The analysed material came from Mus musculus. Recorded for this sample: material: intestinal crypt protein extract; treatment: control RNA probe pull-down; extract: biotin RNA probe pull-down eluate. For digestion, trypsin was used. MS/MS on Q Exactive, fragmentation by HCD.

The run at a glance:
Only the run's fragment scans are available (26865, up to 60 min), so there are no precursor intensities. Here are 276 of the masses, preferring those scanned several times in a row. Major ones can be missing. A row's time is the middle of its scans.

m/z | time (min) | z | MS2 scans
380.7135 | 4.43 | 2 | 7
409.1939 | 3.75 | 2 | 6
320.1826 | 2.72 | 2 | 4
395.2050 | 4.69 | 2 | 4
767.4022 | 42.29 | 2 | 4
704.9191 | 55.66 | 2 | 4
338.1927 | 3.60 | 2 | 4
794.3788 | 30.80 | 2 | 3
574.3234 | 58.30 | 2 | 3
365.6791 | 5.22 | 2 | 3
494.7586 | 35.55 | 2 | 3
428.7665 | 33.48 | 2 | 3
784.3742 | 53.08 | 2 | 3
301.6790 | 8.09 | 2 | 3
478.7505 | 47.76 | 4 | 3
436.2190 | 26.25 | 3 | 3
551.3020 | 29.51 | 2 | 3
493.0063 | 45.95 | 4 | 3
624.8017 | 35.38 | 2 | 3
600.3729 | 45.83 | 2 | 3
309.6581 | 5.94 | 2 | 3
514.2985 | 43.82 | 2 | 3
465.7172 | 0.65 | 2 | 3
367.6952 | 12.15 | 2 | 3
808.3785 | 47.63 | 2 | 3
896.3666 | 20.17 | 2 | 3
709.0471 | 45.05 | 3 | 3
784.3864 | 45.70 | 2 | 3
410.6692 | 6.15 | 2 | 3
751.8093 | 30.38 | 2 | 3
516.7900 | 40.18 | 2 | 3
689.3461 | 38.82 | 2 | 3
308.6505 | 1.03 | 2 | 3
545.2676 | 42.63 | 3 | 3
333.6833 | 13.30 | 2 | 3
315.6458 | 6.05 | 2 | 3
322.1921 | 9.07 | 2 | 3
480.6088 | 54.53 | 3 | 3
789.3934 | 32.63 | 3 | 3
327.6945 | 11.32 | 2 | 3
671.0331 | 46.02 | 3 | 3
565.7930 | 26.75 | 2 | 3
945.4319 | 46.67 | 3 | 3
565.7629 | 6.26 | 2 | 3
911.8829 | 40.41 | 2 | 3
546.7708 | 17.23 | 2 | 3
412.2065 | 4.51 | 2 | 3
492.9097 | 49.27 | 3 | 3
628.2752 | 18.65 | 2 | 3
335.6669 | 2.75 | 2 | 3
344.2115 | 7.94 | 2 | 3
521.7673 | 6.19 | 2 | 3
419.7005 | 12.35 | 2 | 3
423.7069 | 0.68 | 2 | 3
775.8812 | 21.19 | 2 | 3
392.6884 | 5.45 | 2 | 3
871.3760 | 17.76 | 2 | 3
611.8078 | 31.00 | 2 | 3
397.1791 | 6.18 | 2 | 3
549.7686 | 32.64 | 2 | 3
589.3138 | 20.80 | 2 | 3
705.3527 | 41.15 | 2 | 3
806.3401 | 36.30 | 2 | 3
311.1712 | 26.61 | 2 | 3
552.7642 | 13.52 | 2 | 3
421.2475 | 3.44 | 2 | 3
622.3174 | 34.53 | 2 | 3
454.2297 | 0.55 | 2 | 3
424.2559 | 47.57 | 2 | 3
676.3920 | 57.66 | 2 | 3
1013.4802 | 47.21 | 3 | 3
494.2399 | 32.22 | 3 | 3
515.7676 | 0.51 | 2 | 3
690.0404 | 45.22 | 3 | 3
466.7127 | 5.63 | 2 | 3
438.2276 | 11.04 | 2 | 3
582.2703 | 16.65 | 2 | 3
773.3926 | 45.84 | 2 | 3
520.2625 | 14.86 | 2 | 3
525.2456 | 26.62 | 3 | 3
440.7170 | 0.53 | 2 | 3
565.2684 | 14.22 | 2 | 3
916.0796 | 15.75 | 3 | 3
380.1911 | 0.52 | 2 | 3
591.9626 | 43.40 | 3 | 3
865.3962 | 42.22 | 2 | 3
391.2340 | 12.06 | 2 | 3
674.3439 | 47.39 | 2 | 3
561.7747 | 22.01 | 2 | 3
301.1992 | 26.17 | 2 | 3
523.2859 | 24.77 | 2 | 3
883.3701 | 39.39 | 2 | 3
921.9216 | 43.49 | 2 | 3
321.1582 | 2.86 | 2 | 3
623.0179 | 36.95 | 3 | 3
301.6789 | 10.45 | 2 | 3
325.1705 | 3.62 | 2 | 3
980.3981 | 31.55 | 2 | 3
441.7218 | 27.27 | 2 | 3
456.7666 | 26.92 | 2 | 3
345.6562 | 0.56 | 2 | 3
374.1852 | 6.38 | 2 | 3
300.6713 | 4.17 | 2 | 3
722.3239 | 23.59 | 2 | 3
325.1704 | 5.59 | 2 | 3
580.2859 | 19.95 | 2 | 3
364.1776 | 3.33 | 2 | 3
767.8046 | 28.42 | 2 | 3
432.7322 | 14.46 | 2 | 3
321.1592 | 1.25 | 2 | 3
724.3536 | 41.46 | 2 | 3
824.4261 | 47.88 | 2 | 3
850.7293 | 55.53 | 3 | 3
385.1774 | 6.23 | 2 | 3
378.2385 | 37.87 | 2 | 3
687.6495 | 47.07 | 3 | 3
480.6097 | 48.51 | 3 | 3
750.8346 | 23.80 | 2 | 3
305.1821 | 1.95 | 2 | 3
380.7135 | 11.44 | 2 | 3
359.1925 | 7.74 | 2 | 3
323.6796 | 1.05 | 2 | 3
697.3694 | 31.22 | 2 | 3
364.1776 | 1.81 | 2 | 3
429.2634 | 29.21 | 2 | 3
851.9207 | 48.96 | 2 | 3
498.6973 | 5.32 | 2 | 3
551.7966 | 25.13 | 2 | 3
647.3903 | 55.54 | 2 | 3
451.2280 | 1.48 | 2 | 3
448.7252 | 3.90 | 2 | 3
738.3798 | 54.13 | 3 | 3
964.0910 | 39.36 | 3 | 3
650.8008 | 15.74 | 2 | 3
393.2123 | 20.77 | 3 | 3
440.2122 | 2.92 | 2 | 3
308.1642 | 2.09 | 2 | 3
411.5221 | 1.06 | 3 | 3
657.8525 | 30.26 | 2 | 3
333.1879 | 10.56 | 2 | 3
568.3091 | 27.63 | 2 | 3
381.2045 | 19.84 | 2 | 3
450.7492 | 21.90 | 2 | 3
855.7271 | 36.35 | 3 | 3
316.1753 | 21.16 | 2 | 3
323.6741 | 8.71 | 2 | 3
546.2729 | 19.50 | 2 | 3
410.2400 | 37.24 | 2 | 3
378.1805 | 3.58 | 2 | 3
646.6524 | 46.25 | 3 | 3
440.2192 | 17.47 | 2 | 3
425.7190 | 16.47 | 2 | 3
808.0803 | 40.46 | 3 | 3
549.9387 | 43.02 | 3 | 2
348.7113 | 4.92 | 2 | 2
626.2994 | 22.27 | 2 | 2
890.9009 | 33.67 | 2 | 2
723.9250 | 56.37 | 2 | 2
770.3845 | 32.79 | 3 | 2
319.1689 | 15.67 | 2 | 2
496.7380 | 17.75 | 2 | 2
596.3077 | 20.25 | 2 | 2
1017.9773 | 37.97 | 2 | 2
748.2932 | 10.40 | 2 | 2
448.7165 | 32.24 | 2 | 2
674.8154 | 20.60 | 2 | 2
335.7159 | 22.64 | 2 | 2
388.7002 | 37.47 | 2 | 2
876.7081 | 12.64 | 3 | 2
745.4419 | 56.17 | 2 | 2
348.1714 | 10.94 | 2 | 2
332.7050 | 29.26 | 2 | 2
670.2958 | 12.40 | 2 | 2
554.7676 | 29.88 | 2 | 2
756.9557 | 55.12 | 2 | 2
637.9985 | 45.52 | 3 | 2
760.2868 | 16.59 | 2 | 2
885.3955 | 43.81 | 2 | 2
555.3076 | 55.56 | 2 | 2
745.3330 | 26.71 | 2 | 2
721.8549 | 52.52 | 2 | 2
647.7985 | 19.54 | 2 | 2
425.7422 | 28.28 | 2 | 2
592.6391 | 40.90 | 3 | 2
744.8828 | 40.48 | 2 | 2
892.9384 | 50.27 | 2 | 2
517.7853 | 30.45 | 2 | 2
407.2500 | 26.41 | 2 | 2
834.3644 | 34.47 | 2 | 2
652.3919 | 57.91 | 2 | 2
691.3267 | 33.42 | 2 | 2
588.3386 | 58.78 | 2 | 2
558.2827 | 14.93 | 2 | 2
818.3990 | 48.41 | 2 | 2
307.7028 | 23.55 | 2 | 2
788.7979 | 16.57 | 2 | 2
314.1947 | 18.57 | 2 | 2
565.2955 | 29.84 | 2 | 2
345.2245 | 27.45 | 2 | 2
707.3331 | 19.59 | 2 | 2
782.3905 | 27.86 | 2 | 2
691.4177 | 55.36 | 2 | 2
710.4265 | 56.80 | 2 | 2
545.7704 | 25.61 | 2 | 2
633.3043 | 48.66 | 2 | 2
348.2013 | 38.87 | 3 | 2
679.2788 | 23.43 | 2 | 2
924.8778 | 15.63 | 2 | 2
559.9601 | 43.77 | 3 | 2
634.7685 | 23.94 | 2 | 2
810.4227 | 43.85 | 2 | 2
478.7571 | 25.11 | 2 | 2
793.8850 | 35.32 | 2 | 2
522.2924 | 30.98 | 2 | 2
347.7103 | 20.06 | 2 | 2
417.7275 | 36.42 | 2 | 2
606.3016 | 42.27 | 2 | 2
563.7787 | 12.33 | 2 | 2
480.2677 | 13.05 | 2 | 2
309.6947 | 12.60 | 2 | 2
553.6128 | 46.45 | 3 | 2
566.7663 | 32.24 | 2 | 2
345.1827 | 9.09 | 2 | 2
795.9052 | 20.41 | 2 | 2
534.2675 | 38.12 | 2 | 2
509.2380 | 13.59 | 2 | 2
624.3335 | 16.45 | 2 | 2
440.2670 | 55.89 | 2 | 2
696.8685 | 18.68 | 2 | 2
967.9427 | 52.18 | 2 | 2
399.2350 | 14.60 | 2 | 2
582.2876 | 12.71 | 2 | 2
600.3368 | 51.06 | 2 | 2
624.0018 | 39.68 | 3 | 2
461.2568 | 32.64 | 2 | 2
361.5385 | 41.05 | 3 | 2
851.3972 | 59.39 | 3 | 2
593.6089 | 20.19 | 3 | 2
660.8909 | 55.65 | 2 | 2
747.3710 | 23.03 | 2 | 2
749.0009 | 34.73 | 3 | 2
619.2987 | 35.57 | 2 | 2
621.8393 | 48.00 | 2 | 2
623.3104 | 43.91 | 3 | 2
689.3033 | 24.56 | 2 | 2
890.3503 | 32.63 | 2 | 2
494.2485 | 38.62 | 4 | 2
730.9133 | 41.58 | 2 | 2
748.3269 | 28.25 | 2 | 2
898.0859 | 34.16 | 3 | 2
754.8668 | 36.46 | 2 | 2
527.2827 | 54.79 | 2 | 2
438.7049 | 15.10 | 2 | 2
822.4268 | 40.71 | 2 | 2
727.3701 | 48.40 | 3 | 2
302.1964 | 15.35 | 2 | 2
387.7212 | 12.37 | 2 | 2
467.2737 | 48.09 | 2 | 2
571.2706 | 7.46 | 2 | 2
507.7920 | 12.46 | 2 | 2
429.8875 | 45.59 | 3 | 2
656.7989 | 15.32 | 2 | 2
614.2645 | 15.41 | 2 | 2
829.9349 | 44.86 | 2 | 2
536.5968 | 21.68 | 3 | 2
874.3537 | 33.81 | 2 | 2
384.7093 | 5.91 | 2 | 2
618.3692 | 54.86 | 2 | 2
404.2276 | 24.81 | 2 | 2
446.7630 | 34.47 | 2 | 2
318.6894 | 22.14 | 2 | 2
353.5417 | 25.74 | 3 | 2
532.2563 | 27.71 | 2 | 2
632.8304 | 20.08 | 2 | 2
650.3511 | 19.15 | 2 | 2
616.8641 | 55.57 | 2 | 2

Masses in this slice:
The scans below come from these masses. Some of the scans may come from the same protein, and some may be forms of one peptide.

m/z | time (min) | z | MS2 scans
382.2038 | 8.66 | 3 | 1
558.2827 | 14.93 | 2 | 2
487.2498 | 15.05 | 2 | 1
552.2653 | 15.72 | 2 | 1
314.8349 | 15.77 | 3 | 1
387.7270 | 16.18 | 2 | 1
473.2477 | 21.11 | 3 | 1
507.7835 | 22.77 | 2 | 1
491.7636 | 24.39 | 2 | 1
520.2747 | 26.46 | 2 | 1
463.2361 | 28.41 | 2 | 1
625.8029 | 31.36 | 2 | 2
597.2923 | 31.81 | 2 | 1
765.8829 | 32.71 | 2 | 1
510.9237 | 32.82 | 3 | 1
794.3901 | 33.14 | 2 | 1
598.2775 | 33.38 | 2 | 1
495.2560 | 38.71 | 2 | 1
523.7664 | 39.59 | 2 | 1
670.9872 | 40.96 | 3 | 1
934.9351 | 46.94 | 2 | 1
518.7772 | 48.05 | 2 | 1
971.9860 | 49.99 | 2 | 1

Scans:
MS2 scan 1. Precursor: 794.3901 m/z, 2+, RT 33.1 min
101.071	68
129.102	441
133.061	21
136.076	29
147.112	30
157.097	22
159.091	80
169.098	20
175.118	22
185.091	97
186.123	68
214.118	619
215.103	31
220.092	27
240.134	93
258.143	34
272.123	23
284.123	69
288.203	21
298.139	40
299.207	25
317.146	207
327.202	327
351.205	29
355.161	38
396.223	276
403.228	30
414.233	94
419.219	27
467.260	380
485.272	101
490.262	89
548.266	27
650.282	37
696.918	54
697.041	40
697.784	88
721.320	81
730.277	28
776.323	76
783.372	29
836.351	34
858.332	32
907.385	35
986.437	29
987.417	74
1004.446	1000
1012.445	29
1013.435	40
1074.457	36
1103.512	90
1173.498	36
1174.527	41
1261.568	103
Peak identities: 101.071: imm(Q) | 129.102: a1 | 147.112: y1 | 157.097: b1 | 169.098: int(PA) | 186.123: a2 | 214.118: b2 | 258.143: y2-NH3 | 284.123: int(PAD) | 299.207: a3 | 327.202: b3 | 355.161: int(PADA) | 396.223: b4-H2O | 403.228: y4 | 414.233: b4 | 467.260: b5-H2O | 485.272: b5 | 490.262: y5 | 650.282: y6 | 721.320: y7 | 836.351: y8 | 907.385: y9 | 986.437: y10-H2O | 987.417: y10-NH3 | 1004.446: y10 | 1103.512: y11 | 1261.568: y13
Call: [+57.0215]-VGLSAVPADAC[+57.0215]SGAQK, probability 0.90

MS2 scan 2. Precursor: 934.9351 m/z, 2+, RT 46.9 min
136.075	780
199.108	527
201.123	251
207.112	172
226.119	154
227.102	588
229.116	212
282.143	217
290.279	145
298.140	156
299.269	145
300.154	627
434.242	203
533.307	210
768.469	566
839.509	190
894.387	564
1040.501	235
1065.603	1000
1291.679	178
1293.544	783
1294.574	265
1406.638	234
Peak identities: 136.075: imm(Y) | 201.123: a2 | 229.116: b2 | 282.143: b3-H2O | 300.154: b3 | 434.242: y3 | 894.387: y7 | 1293.544: y11 | 1406.638: y12
Call: EVAYLGNEVSDEEC[+71.0371]LK, probability 0.35 or anything else, probability 0.65

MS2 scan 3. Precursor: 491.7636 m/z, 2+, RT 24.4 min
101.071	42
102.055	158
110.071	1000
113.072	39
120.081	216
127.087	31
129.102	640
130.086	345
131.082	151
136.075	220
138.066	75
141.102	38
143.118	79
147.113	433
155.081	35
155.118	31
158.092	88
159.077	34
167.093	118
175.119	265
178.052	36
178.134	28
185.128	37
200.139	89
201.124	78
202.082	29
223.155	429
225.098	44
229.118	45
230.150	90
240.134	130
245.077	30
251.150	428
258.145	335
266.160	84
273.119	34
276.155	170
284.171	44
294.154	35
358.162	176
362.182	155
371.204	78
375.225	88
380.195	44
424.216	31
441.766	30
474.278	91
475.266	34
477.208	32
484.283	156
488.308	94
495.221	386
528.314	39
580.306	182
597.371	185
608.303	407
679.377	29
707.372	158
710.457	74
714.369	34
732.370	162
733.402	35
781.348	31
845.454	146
Peak identities: 102.055: imm(E) | 110.071: imm(H) | 129.102: y1-H2O | 130.086: y1-NH3 | 147.113: y1 | 201.124: int(DI-CO) | 223.155: a2 | 229.118: int(DI) | 245.077: int(ED) | 251.150: b2 | 258.145: y2-H2O | 276.155: y2 | 358.162: int(LED) | 362.182: b3-H2O | 375.225: y3 | 380.195: b3 | 477.208: b4-H2O | 488.308: y4 | 495.221: b4 | 580.306: a5 | 608.303: b5 | 679.377: a6 | 707.372: b6 | 714.369: y6-H2O | 732.370: y6 | 845.454: y7
Call: HLEDIVEK, probability 0.99

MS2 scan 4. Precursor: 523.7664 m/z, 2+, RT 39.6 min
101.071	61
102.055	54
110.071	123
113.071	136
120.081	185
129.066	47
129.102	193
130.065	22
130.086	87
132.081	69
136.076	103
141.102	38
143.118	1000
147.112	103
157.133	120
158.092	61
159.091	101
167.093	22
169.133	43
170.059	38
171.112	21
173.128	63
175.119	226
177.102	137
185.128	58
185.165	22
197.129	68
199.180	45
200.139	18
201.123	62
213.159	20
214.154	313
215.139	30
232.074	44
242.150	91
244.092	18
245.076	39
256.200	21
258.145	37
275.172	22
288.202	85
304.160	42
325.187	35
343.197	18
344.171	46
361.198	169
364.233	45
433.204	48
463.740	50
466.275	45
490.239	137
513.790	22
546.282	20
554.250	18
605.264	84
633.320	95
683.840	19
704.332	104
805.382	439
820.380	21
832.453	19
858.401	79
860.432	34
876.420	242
Peak identities: 102.055: imm(E) | 143.118: a1 | 158.092: y1-NH3 | 159.091: imm(W) | 171.112: b1 | 173.128: int(TV-CO) | 175.119: y1 | 201.123: int(TV) | 214.154: a2 | 242.150: b2 | 245.076: int(DE) | 325.187: b3-H2O | 343.197: b3 | 344.171: y2-NH3 | 361.198: y2 | 490.239: y3 | 605.264: y4 | 704.332: y5 | 805.382: y6 | 858.401: y7-H2O | 876.420: y7
Call: [+57.0215]-LATVDEWR, probability 0.85 or anything else, probability 0.15

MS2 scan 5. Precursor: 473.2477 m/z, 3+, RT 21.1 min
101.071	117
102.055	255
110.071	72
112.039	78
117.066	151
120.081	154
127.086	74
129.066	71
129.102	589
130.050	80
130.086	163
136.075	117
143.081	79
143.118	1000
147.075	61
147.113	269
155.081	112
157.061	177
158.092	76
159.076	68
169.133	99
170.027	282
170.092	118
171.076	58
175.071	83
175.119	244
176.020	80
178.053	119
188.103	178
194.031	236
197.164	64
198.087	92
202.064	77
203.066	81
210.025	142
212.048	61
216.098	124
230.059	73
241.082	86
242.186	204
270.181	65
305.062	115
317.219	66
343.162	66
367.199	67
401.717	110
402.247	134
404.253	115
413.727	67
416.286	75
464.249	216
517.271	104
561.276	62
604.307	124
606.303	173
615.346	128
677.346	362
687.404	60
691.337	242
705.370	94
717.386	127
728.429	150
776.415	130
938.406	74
Peak identities: 101.071: imm(Q) | 102.055: imm(E) | 158.092: y1-NH3 | 175.119: y1 | 242.186: b2 | 402.247: y3 | 517.271: y4 | 604.307: y5 | 691.337: y6
Call: LKGELE[+57.0215]SSDQVR, probability 0.15 or LKGE[+57.0215]LESSDQVR, probability 0.10 or [+57.0215]-LKGELESSDQVR, probability 0.10 or anything else, probability 0.65

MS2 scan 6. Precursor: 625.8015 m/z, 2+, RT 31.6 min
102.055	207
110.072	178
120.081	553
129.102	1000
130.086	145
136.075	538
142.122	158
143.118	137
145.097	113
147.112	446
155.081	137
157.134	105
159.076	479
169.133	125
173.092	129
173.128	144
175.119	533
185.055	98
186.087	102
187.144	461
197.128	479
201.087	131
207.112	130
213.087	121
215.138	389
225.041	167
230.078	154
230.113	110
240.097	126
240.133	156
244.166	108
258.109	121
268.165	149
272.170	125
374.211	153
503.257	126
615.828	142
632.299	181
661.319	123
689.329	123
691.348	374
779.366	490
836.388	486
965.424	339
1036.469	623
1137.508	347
Peak identities: 102.055: imm(E) | 120.081: imm(F) | 145.097: int(TA-CO) | 155.081: int(TA-H2O) | 173.092: int(TA) | 175.119: y1 | 187.144: a2 | 197.128: b2-H2O | 201.087: int(EA) | 215.138: b2 | 230.113: int(AE[+57.0215]-CO) | 240.097: int(AE[+57.0215]-H2O) | 258.109: int(AE[+57.0215]) | 268.165: b3-H2O | 374.211: y3 | 503.257: y4 | 632.299: y5 | 779.366: y6 | 965.424: y7 | 1036.469: y8 | 1137.508: y9
Call: LTAE[+57.0215]FEEAQR, probability 0.60 or LTAEFE[+57.0215]EAQR, probability 0.15 or anything else, probability 0.25

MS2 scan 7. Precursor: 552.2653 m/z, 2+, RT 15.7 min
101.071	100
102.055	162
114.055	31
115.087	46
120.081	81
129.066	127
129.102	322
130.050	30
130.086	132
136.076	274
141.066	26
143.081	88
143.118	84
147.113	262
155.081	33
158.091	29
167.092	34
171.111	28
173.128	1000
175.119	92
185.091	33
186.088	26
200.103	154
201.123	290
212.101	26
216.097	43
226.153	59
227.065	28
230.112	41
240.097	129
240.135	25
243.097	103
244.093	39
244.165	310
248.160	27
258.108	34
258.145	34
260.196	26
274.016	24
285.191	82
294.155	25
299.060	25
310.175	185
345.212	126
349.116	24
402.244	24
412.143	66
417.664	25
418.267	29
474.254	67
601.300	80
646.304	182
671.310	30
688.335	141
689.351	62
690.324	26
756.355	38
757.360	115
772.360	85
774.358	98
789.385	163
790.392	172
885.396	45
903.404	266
Peak identities: 101.071: imm(Q) | 102.055: imm(E) | 129.102: y1-H2O | 130.086: y1-NH3 | 147.113: y1 | 158.091: int(QG-CO) | 173.128: a2 | 186.088: int(QG) | 201.123: b2 | 226.153: y2-H2O | 230.112: int(EQ-CO) | 240.097: int(EQ-H2O) | 244.165: y2 | 258.108: int(EQ) | 345.212: y3 | 474.254: y4 | 646.304: y6 | 756.355: y7-H2O | 774.358: y7 | 885.396: y8-H2O | 903.404: y8
Call: SLEQGDETPK, probability 0.99

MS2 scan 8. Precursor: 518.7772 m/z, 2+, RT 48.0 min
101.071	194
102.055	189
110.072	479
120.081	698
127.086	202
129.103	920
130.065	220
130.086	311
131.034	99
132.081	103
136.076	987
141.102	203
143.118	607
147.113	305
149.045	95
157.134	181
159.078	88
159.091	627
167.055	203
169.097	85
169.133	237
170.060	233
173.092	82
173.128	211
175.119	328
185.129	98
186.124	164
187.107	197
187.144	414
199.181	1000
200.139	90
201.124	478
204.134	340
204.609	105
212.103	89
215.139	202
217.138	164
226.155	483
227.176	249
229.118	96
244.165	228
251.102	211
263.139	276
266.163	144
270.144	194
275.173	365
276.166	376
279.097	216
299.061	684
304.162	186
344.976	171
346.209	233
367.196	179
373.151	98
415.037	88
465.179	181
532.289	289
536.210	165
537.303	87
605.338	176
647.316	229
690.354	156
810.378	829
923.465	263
Peak identities: 129.103: y1-H2O | 130.086: y1-NH3 | 136.076: imm(Y) | 147.113: y1 | 159.091: imm(W) | 186.124: y2-H2O | 187.107: y2-NH3 | 199.181: a2 | 204.134: y2 | 227.176: b2 | 275.173: y3 | 346.209: y4 | 373.151: int(DWA) | 465.179: int(YDW) | 532.289: y5 | 647.316: y6 | 810.378: y7 | 923.465: y8
Call: ILYDWAAGK, probability 0.99

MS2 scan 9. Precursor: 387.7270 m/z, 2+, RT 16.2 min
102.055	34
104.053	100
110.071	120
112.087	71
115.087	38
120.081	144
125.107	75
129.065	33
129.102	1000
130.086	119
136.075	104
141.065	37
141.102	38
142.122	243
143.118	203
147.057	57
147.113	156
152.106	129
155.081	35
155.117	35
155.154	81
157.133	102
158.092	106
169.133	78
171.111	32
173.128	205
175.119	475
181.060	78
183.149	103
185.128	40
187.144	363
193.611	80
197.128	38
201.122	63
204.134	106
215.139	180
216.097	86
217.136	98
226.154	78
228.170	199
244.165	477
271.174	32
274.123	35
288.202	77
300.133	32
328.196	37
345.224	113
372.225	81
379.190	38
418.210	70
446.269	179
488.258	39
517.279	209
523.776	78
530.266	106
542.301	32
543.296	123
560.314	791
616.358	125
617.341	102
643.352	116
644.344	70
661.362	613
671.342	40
Peak identities: 112.087: imm(R-NH3) | 158.092: y1-NH3 | 175.119: y1 | 187.144: a2 | 197.128: b2-H2O | 215.139: b2 | 271.174: y2-NH3 | 288.202: y2 | 328.196: y3-NH3 | 345.224: y3 | 446.269: y4 | 542.301: y5-H2O | 560.314: y5 | 643.352: y6-H2O | 661.362: y6
Call: LTNTGLR, probability 0.95

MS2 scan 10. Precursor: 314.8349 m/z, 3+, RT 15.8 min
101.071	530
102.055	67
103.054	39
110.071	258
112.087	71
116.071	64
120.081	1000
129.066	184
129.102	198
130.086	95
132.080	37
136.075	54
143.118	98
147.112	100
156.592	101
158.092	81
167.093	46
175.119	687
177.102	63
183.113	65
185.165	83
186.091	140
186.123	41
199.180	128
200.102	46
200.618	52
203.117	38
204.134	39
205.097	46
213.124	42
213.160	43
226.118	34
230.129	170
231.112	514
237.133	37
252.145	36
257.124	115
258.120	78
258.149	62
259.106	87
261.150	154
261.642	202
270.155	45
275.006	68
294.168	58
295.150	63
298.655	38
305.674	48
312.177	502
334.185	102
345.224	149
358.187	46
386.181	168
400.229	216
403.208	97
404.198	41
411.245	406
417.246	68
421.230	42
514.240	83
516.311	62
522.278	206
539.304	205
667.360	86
Peak identities: 101.071: a1 | 110.071: imm(H) | 112.087: imm(R-NH3) | 120.081: imm(F) | 129.066: int(GA) | 156.592: y2^2 | 158.092: y1-NH3 | 175.119: y1 | 177.102: int(FG-CO) | 200.102: int(AQ) | 205.097: int(FG) | 237.133: int(VH) | 257.124: int(GAQ) | 258.120: b2-H2O | 259.106: b2-NH3 | 261.642: y4-NH3^2 | 270.155: y4^2 | 294.168: y2-H2O | 295.150: y2-NH3 | 305.674: y5^2 | 312.177: y2 | 334.185: y6^2 | 386.181: b4-H2O | 411.245: y3 | 514.240: b5-H2O | 522.278: y4-NH3 | 539.304: y4 | 667.360: y6
Call: QFGAQVHR, probability 0.99

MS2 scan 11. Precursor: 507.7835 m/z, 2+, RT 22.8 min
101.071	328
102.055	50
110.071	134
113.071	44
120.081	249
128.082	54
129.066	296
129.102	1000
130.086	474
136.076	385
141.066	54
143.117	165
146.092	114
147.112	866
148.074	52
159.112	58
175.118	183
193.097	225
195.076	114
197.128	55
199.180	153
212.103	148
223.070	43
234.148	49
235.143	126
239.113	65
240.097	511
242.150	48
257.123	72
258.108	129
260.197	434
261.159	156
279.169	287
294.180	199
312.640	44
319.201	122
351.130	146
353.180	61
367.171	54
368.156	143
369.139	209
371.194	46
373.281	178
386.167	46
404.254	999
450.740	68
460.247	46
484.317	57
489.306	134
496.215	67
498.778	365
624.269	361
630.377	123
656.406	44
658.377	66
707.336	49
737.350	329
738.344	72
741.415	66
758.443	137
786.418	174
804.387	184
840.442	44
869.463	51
Peak identities: 101.071: a1 | 102.055: imm(E) | 129.102: y1-H2O | 130.086: y1-NH3 | 147.112: y1 | 239.113: b2-H2O | 240.097: b2-NH3 | 242.150: int(QL) | 257.123: b2 | 258.108: int(QE) | 260.197: y2 | 353.180: int(EQL-H2O) | 367.171: b3-H2O | 368.156: b3-NH3 | 371.194: int(EQL) | 373.281: y3 | 386.167: int(QQE) | 484.317: y4-NH3 | 496.215: b4-H2O | 498.778: precursor-H2O^2 | 624.269: b5-H2O | 630.377: y5 | 737.350: b6-H2O | 738.344: b6-NH3 | 741.415: y6-NH3 | 758.443: y6 | 869.463: y7-NH3
Call: QQQEQLLK, probability 0.90

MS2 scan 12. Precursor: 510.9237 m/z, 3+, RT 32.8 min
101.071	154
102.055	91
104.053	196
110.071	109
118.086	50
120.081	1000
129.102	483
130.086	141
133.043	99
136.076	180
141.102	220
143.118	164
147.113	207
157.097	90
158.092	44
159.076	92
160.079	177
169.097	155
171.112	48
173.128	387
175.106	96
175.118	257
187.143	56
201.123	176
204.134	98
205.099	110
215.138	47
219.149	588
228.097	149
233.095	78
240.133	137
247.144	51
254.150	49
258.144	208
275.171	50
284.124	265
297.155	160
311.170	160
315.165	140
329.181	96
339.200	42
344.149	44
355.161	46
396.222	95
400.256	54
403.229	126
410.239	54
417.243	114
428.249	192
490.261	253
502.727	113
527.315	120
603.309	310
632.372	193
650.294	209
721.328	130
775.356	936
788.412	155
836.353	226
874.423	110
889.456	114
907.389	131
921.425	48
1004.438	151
Against scan 1, the neutral mass is about 57.02 Da lighter. Shared peaks include that scan's y1, y4, y5, y6, y7, y8, y9 and y10. Shifted by that mass: scan 1's b2 to 157.097, b5 to 428.249.
Peak identities: 101.071: imm(Q) | 129.102: a2 | 130.086: y1-NH3 | 133.043: imm(C(cam)) | 147.113: y1 | 157.097: b2 | 258.144: y2-NH3 | 275.171: y2 | 284.124: int(PAD) | 329.181: y3-NH3 | 339.200: b4-H2O | 355.161: int(PADA) | 400.256: a5 | 403.229: y4 | 410.239: b5-H2O | 428.249: b5 | 490.261: y5 | 502.727: y10^2 | 527.315: b6 | 650.294: y6 | 721.328: y7 | 836.353: y8 | 907.389: y9 | 1004.438: y10
Call: VGLSAVPADAC[+57.0215]SGAQK, probability 0.99

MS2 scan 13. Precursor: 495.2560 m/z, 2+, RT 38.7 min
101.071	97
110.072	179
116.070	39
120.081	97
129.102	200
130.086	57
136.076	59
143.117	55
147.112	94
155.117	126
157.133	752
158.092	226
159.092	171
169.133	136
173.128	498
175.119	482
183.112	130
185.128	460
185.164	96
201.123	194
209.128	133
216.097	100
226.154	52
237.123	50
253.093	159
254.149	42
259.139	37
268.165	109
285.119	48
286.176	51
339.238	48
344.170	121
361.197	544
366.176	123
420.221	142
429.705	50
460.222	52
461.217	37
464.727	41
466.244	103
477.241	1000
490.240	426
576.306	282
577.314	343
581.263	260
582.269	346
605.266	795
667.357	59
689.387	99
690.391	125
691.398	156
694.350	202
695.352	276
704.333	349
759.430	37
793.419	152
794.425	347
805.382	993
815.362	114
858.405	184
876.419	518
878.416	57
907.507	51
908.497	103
Compared with scan 4, the neutral mass is about 57.02 Da lighter. The peaks in common include that scan's y1, y2, y3, y4, y5, y6 and y7. Moved by the same mass: that scan's b2 to 185.128, b3 to 286.176.
Peak identities: 157.133: a2 | 158.092: y1-NH3 | 159.092: imm(W) | 173.128: int(TV-CO) | 175.119: y1 | 183.112: int(TV-H2O) | 185.128: b2 | 201.123: int(TV) | 268.165: b3-H2O | 286.176: b3 | 344.170: y2-NH3 | 361.197: y2 | 429.705: y7-H2O^2 | 490.240: y3 | 605.266: y4 | 704.333: y5 | 805.382: y6 | 858.405: y7-H2O | 876.419: y7
Call: LATVDEWR, probability 0.99
Probable second peptide in the scan: SQIHDIVLVGGSTR (3+, m/z 494.61): 216.097: b2 | 420.221: y4 | 477.241: y5 | 576.306: y6 | 581.263: b5 | 694.350: b6 | 793.419: b7

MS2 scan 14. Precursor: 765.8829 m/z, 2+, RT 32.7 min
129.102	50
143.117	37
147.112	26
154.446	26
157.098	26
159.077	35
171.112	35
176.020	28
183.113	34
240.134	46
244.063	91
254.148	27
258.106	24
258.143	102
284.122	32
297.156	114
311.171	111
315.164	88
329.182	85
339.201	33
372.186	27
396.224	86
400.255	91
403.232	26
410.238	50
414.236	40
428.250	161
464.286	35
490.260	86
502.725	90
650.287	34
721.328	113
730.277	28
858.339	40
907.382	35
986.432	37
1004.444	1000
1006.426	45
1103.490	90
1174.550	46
The same neutral mass as scan 12, in a different charge state and at about the same time. The peaks in common include that scan's y1, y4, y5, y6, y7, y9, y10 and y10^2.
Peak identities: 129.102: a2 | 143.117: int(GL-CO) | 147.112: y1 | 157.098: b2 | 159.077: int(SA) | 171.112: int(GL) | 258.106: int(ADA) | 258.143: y2-NH3 | 284.122: int(PAD) | 329.182: y3-NH3 | 339.201: b4-H2O | 400.255: a5 | 403.232: y4 | 410.238: b5-H2O | 428.250: b5 | 490.260: y5 | 502.725: y10^2 | 650.287: y6 | 721.328: y7 | 907.382: y9 | 986.432: y10-H2O | 1004.444: y10 | 1174.550: y12
Call: VGLSAVPADAC[+57.0215]SGAQK, probability 0.99

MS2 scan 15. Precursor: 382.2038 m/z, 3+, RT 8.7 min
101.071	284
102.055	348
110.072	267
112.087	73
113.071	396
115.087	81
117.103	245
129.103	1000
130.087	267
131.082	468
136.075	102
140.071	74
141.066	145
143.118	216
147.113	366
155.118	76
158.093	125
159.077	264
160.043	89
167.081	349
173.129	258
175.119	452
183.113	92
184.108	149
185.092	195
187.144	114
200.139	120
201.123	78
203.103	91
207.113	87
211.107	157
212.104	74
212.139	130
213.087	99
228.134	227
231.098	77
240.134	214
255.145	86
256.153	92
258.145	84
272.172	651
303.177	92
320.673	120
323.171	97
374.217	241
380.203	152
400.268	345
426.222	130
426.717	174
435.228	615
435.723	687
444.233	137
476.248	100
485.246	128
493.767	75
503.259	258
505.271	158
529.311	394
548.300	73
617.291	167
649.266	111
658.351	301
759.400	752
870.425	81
Peak identities: 101.071: imm(Q) | 102.055: imm(E) | 112.087: imm(R-NH3) | 131.082: a2 | 141.066: b2-H2O | 158.093: y1-NH3 | 159.077: b2 | 173.129: int(TV-CO) | 175.119: y1 | 183.113: int(TV-H2O) | 200.139: int(VQ-CO) | 201.123: int(TV) | 203.103: int(TE-CO) | 213.087: int(TE-H2O) | 228.134: int(VQ) | 231.098: int(TE) | 240.134: b3-H2O | 255.145: y2-NH3 | 256.153: y4-H2O^2 | 258.145: b3 | 272.172: y2 | 320.673: y5-H2O^2 | 380.203: y6^2 | 400.268: y3 | 435.228: y7-H2O^2 | 435.723: y7-NH3^2 | 444.233: y7^2 | 493.767: y8^2 | 529.311: y4 | 658.351: y5 | 759.400: y6 | 870.425: y7-NH3
Call: GTVQTEEKPR, probability 0.99

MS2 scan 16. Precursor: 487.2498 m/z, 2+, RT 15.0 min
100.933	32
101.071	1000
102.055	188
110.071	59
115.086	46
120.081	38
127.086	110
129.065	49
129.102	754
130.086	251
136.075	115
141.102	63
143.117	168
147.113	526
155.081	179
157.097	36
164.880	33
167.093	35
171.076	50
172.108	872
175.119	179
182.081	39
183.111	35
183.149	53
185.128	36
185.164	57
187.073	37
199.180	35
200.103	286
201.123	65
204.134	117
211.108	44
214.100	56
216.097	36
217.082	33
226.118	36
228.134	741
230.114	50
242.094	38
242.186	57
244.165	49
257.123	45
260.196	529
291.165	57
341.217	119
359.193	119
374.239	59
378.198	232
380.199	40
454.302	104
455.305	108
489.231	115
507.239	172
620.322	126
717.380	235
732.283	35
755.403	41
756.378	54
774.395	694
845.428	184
Peak identities: 101.071: a1 | 102.055: imm(E) | 127.086: int(GP-CO) | 129.065: b1 | 129.102: y1-H2O | 130.086: y1-NH3 | 147.113: y1 | 155.081: int(GP) | 172.108: a2 | 200.103: b2 | 204.134: y2 | 217.082: int(ES) | 226.118: int(AGP) | 257.123: b3 | 291.165: y3 | 359.193: y7^2 | 378.198: y4 | 489.231: y5-H2O | 507.239: y5 | 620.322: y6 | 717.380: y7 | 756.378: y8-H2O | 774.395: y8 | 845.428: y9
Call: [+57.0215]-AAGPLESSGK, probability 0.85 or anything else, probability 0.15

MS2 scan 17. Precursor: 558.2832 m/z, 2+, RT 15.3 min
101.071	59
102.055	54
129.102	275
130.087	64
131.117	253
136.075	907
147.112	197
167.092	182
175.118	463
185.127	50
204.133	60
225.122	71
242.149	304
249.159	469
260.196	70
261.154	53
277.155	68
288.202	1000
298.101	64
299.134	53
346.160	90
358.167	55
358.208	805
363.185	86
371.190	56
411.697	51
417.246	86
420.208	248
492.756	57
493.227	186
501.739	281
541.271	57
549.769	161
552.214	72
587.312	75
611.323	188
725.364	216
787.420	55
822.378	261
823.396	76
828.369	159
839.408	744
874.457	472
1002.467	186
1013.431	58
Peak identities: 102.055: imm(E) | 136.075: imm(Y) | 175.118: y1 | 249.159: a2 | 277.155: b2 | 288.202: y2 | 363.185: y5^2 | 411.697: y6-NH3^2 | 417.246: y3 | 420.208: y6^2 | 493.227: y7-NH3^2 | 501.739: y7^2 | 549.769: precursor-NH3^2 | 552.214: int(NNH[+57.0215]E) | 611.323: y4 | 725.364: y5 | 822.378: y6-NH3 | 828.369: b6 | 839.408: y6 | 1002.467: y7
Call: LYNNH[+57.0215]EIR, probability 0.75 or anything else, probability 0.25

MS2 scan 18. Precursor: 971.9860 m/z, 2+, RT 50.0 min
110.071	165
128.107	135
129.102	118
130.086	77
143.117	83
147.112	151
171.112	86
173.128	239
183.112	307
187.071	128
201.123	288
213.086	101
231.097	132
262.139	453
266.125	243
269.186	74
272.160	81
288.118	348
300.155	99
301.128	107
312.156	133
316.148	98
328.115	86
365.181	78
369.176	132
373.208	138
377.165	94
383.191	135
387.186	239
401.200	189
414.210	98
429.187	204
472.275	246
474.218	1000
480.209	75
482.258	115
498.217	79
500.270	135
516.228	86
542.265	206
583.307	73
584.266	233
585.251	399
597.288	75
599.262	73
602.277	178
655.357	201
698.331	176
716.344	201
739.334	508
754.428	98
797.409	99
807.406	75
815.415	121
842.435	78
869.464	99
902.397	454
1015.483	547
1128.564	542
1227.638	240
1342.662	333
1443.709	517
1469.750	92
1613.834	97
Peak identities: 110.071: imm(H) | 129.102: y1-H2O | 130.086: y1-NH3 | 143.117: int(GL-CO) | 147.112: y1 | 171.112: int(GL) | 173.128: a2 | 183.112: b2-H2O | 187.071: int(EG) | 201.123: b2 | 213.086: int(PD) | 231.097: int(TE) | 262.139: y2 | 266.125: int(HQ) | 272.160: int(GLT) | 288.118: int(TEG) | 300.155: int(EGL) | 301.128: int(YH) | 312.156: b3-H2O | 316.148: int(TDV) | 328.115: int(PDD) | 369.176: b4-H2O | 377.165: y3 | 387.186: b4 | 401.200: int(TEGL) | 414.210: int(LYH) | 429.187: int(YHQ) | 472.275: a5 | 474.218: y4 | 482.258: b5-H2O | 500.270: b5 | 583.307: b6-H2O | 584.266: y5-H2O | 585.251: y5-NH3 | 602.277: y5 | 698.331: b7-H2O | 716.344: b7 | 739.334: y6 | 797.409: b8-H2O | 807.406: y14^2 | 815.415: b8 | 902.397: y7 | 1015.483: y8 | 1128.564: y9 | 1227.638: y10 | 1342.662: y11 | 1443.709: y12 | 1469.750: b13
Call: VTEGLTDVILYHQPDDK, probability 0.90

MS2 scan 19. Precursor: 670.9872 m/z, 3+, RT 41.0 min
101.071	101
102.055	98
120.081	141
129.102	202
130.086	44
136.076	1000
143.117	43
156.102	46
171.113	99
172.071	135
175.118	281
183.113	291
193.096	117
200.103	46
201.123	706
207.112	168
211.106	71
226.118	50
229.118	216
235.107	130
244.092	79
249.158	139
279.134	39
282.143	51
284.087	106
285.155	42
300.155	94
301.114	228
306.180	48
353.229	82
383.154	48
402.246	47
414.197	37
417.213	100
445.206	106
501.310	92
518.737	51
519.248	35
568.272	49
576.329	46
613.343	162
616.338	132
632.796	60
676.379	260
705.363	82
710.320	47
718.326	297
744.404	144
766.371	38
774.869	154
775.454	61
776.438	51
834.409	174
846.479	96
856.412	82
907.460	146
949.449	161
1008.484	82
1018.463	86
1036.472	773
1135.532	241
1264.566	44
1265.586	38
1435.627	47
Peak identities: 102.055: a1 | 136.076: imm(Y) | 143.117: int(VA-CO) | 171.113: int(VA) | 172.071: int(GN) | 175.118: y1 | 201.123: a2 | 207.112: int(AY-CO) | 211.106: b2-H2O | 229.118: b2 | 235.107: int(AY) | 244.092: int(NE) | 282.143: b3-H2O | 285.155: int(LGN) | 300.155: b3 | 301.114: int(GNE) | 414.197: int(LGNE) | 445.206: b4-H2O | 518.737: y8^2 | 568.272: y9^2 | 576.329: y4 | 632.796: y10^2 | 705.363: y5 | 718.326: y12^2 | 774.869: y13^2 | 834.409: y6 | 856.412: y14^2 | 949.449: y7 | 1018.463: y8-H2O | 1036.472: y8 | 1135.532: y9 | 1264.566: y10 | 1435.627: b13
Call: EVAYLGNEVSDEEC[+57.0215]LKR, probability 0.99

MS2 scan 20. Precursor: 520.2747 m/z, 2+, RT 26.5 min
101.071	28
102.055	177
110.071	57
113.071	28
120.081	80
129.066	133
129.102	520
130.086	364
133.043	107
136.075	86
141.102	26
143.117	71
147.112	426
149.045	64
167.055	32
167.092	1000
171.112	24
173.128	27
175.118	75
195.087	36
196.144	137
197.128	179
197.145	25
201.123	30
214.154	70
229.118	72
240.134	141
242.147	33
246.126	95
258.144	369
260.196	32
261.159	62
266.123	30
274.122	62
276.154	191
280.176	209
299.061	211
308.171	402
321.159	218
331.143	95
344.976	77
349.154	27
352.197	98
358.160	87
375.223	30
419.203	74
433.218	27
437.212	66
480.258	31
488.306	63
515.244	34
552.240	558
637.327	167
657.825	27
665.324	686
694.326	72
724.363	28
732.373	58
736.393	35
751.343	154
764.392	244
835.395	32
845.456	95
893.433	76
Compared with scan 3, this peptide measures about 57.02 Da heavier. Recurring here: scan 3's y1, y2, y3, y4, y6 and y7. Shifted by that mass: that scan's b2 to 308.171, b3 to 437.212, b4 to 552.240, b5 to 665.324, b6 to 764.392.
Peak identities: 102.055: imm(E) | 110.071: imm(H) | 129.102: y1-H2O | 130.086: y1-NH3 | 147.112: y1 | 167.092: a1 | 195.087: b1 | 201.123: int(DI-CO) | 229.118: int(DI) | 258.144: y2-H2O | 276.154: y2 | 280.176: a2 | 308.171: b2 | 358.160: int(LED) | 375.223: y3 | 419.203: b3-H2O | 437.212: b3 | 488.306: y4 | 552.240: b4 | 637.327: a5 | 665.324: b5 | 732.373: y6 | 736.393: a6 | 764.392: b6 | 845.456: y7 | 893.433: b7
Call: [+57.0215]-HLEDIVEK, probability 0.60 or H[+57.0215]LEDIVEK, probability 0.30

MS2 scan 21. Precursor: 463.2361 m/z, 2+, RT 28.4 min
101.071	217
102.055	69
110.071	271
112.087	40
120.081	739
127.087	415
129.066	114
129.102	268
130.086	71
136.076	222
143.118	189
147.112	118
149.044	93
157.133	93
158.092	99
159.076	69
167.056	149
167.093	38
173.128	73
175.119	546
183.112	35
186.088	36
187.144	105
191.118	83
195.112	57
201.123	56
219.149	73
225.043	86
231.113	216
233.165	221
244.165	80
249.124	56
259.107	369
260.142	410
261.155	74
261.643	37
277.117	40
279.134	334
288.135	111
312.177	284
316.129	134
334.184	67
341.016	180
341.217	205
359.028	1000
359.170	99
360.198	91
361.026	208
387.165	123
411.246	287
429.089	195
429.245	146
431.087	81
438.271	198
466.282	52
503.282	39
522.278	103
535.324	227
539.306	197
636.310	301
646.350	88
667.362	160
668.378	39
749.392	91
Relative to scan 10, this peptide measures about 17.03 Da lighter. Recurring here: that scan's y1, y2, y3, y4, y6 and y6^2.
Peak identities: 101.071: imm(Q) | 110.071: imm(H) | 112.087: imm(R-NH3) | 120.081: imm(F) | 158.092: y1-NH3 | 175.119: y1 | 231.113: a2 | 259.107: b2 | 261.643: y4-NH3^2 | 288.135: a3 | 312.177: y2 | 316.129: b3 | 334.184: y6^2 | 359.170: a4 | 387.165: b4 | 411.246: y3 | 522.278: y4-NH3 | 539.306: y4 | 667.362: y6
Call: [-17.0265]-QFGAQVHR, probability 0.99

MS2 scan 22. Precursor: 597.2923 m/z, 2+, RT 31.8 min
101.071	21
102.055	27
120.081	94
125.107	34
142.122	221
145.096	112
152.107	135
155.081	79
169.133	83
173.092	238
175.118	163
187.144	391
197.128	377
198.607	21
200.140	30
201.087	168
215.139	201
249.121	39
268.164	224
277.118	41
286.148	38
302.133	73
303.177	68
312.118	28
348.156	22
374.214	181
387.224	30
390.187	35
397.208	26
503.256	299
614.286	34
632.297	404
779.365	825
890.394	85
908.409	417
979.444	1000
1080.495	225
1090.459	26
Peak identities: 101.071: imm(Q) | 102.055: imm(E) | 120.081: imm(F) | 145.096: int(TA-CO) | 155.081: int(TA-H2O) | 173.092: int(TA) | 175.118: y1 | 187.144: a2 | 197.128: b2-H2O | 201.087: int(AE) | 215.139: b2 | 249.121: int(EF-CO) | 268.164: b3-H2O | 277.118: int(EF) | 286.148: y2-NH3 | 302.133: int(TAE) | 303.177: y2 | 348.156: int(AEF) | 374.214: y3 | 390.187: y6^2 | 397.208: b4-H2O | 503.256: y4 | 614.286: y5-H2O | 632.297: y5 | 779.365: y6 | 890.394: y7-H2O | 908.409: y7 | 979.444: y8 | 1080.495: y9
Call: LTAEFEEAQR, probability 0.99

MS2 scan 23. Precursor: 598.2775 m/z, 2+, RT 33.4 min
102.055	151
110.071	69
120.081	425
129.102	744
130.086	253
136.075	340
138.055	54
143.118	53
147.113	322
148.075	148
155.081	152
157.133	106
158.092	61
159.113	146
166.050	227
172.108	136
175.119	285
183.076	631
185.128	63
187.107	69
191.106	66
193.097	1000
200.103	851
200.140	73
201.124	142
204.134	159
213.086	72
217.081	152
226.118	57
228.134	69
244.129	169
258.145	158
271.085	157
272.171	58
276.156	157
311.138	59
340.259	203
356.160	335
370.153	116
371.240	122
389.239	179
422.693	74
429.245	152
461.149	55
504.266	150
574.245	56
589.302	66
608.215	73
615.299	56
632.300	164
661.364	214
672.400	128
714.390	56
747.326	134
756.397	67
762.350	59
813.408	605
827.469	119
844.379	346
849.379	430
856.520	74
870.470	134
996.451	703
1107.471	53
Peak identities: 102.055: imm(E) | 120.081: imm(F) | 129.102: y1-H2O | 130.086: y1-NH3 | 147.113: y1 | 172.108: a2 | 183.076: b2-NH3 | 200.103: b2 | 258.145: y2-H2O | 276.156: y2 | 389.239: y3 | 461.149: int(SEED) | 504.266: y4 | 615.299: y5-H2O | 762.350: y6 | 849.379: y7 | 996.451: y8
Call: AQFSEEDLEK, probability 0.99

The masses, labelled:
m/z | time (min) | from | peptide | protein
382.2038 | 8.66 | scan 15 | GTVQTEEKPR | Map4
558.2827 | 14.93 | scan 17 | LYNNH[+57.0215]EIR (uncertain) | Syncrip, if the peptide is right
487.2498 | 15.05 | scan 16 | [+57.0215]-AAGPLESSGK | Rrbp1
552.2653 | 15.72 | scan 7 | SLEQGDETPK | Prrc2a
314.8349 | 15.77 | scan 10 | QFGAQVHR | Cmas
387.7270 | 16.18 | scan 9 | LTNTGLR | Nlrp6
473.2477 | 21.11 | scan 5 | LKGELE[+57.0215]SSDQVR (only a guess) | Rrbp1, if the peptide is right
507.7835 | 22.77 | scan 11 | QQQEQLLK | Prrc2a
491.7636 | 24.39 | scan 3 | HLEDIVEK | Rrbp1
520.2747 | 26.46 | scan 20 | [+57.0215]-HLEDIVEK (site uncertain) | Rrbp1
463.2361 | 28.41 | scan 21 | [-17.0265]-QFGAQVHR | Cmas
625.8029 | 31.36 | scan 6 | LTAE[+57.0215]FEEAQR (uncertain) | Rrbp1, if the peptide is right
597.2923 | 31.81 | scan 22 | LTAEFEEAQR | Rrbp1
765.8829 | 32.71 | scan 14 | VGLSAVPADAC[+57.0215]SGAQK | Cmas
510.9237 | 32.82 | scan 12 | VGLSAVPADAC[+57.0215]SGAQK | Cmas
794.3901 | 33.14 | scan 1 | [+57.0215]-VGLSAVPADAC[+57.0215]SGAQK | Cmas
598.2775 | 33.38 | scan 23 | AQFSEEDLEK | Nlrp6
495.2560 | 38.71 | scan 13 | LATVDEWR | Cmas
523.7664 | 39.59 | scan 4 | [+57.0215]-LATVDEWR | Cmas
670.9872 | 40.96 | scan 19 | EVAYLGNEVSDEEC[+57.0215]LKR | Cmas
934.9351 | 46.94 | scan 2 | EVAYLGNEVSDEEC[+71.0371]LK (only a guess) | Cmas, if the peptide is right
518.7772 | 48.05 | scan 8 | ILYDWAAGK | Nlrp6
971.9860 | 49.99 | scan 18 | VTEGLTDVILYHQPDDK | Syncrip

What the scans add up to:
- Scans 1, 4, 10, 12, 13, 14, 19 and 21: 4 peptides of N-acylneuraminate cytidylyltransferase (Cmas, Q99KK2). These scans cover residues 101-108, 349-356 and 365-397 of its 432 residues. Scan 2 may belong here too.
- Scans 3, 16, 20 and 22: 3 peptides of Ribosome-binding protein 1 (Rrbp1, Q99PL5). These scans cover residues 1375-1382, 1506-1515 and 1529-1538 of its 1605 residues. Scans 5 and 6 may belong here too.
- Scans 7 and 11: 2 peptides of Protein PRRC2A (Prrc2a, Q7TSC1). These scans cover residues 649-656 and 967-976 of its 2158 residues.
- Scans 8, 9 and 23: 3 peptides of NACHT, LRR and PYD domains-containing protein 6 (Nlrp6, Q91WS2). These scans cover residues 213-221, 456-465 and 760-766 of its 869 residues.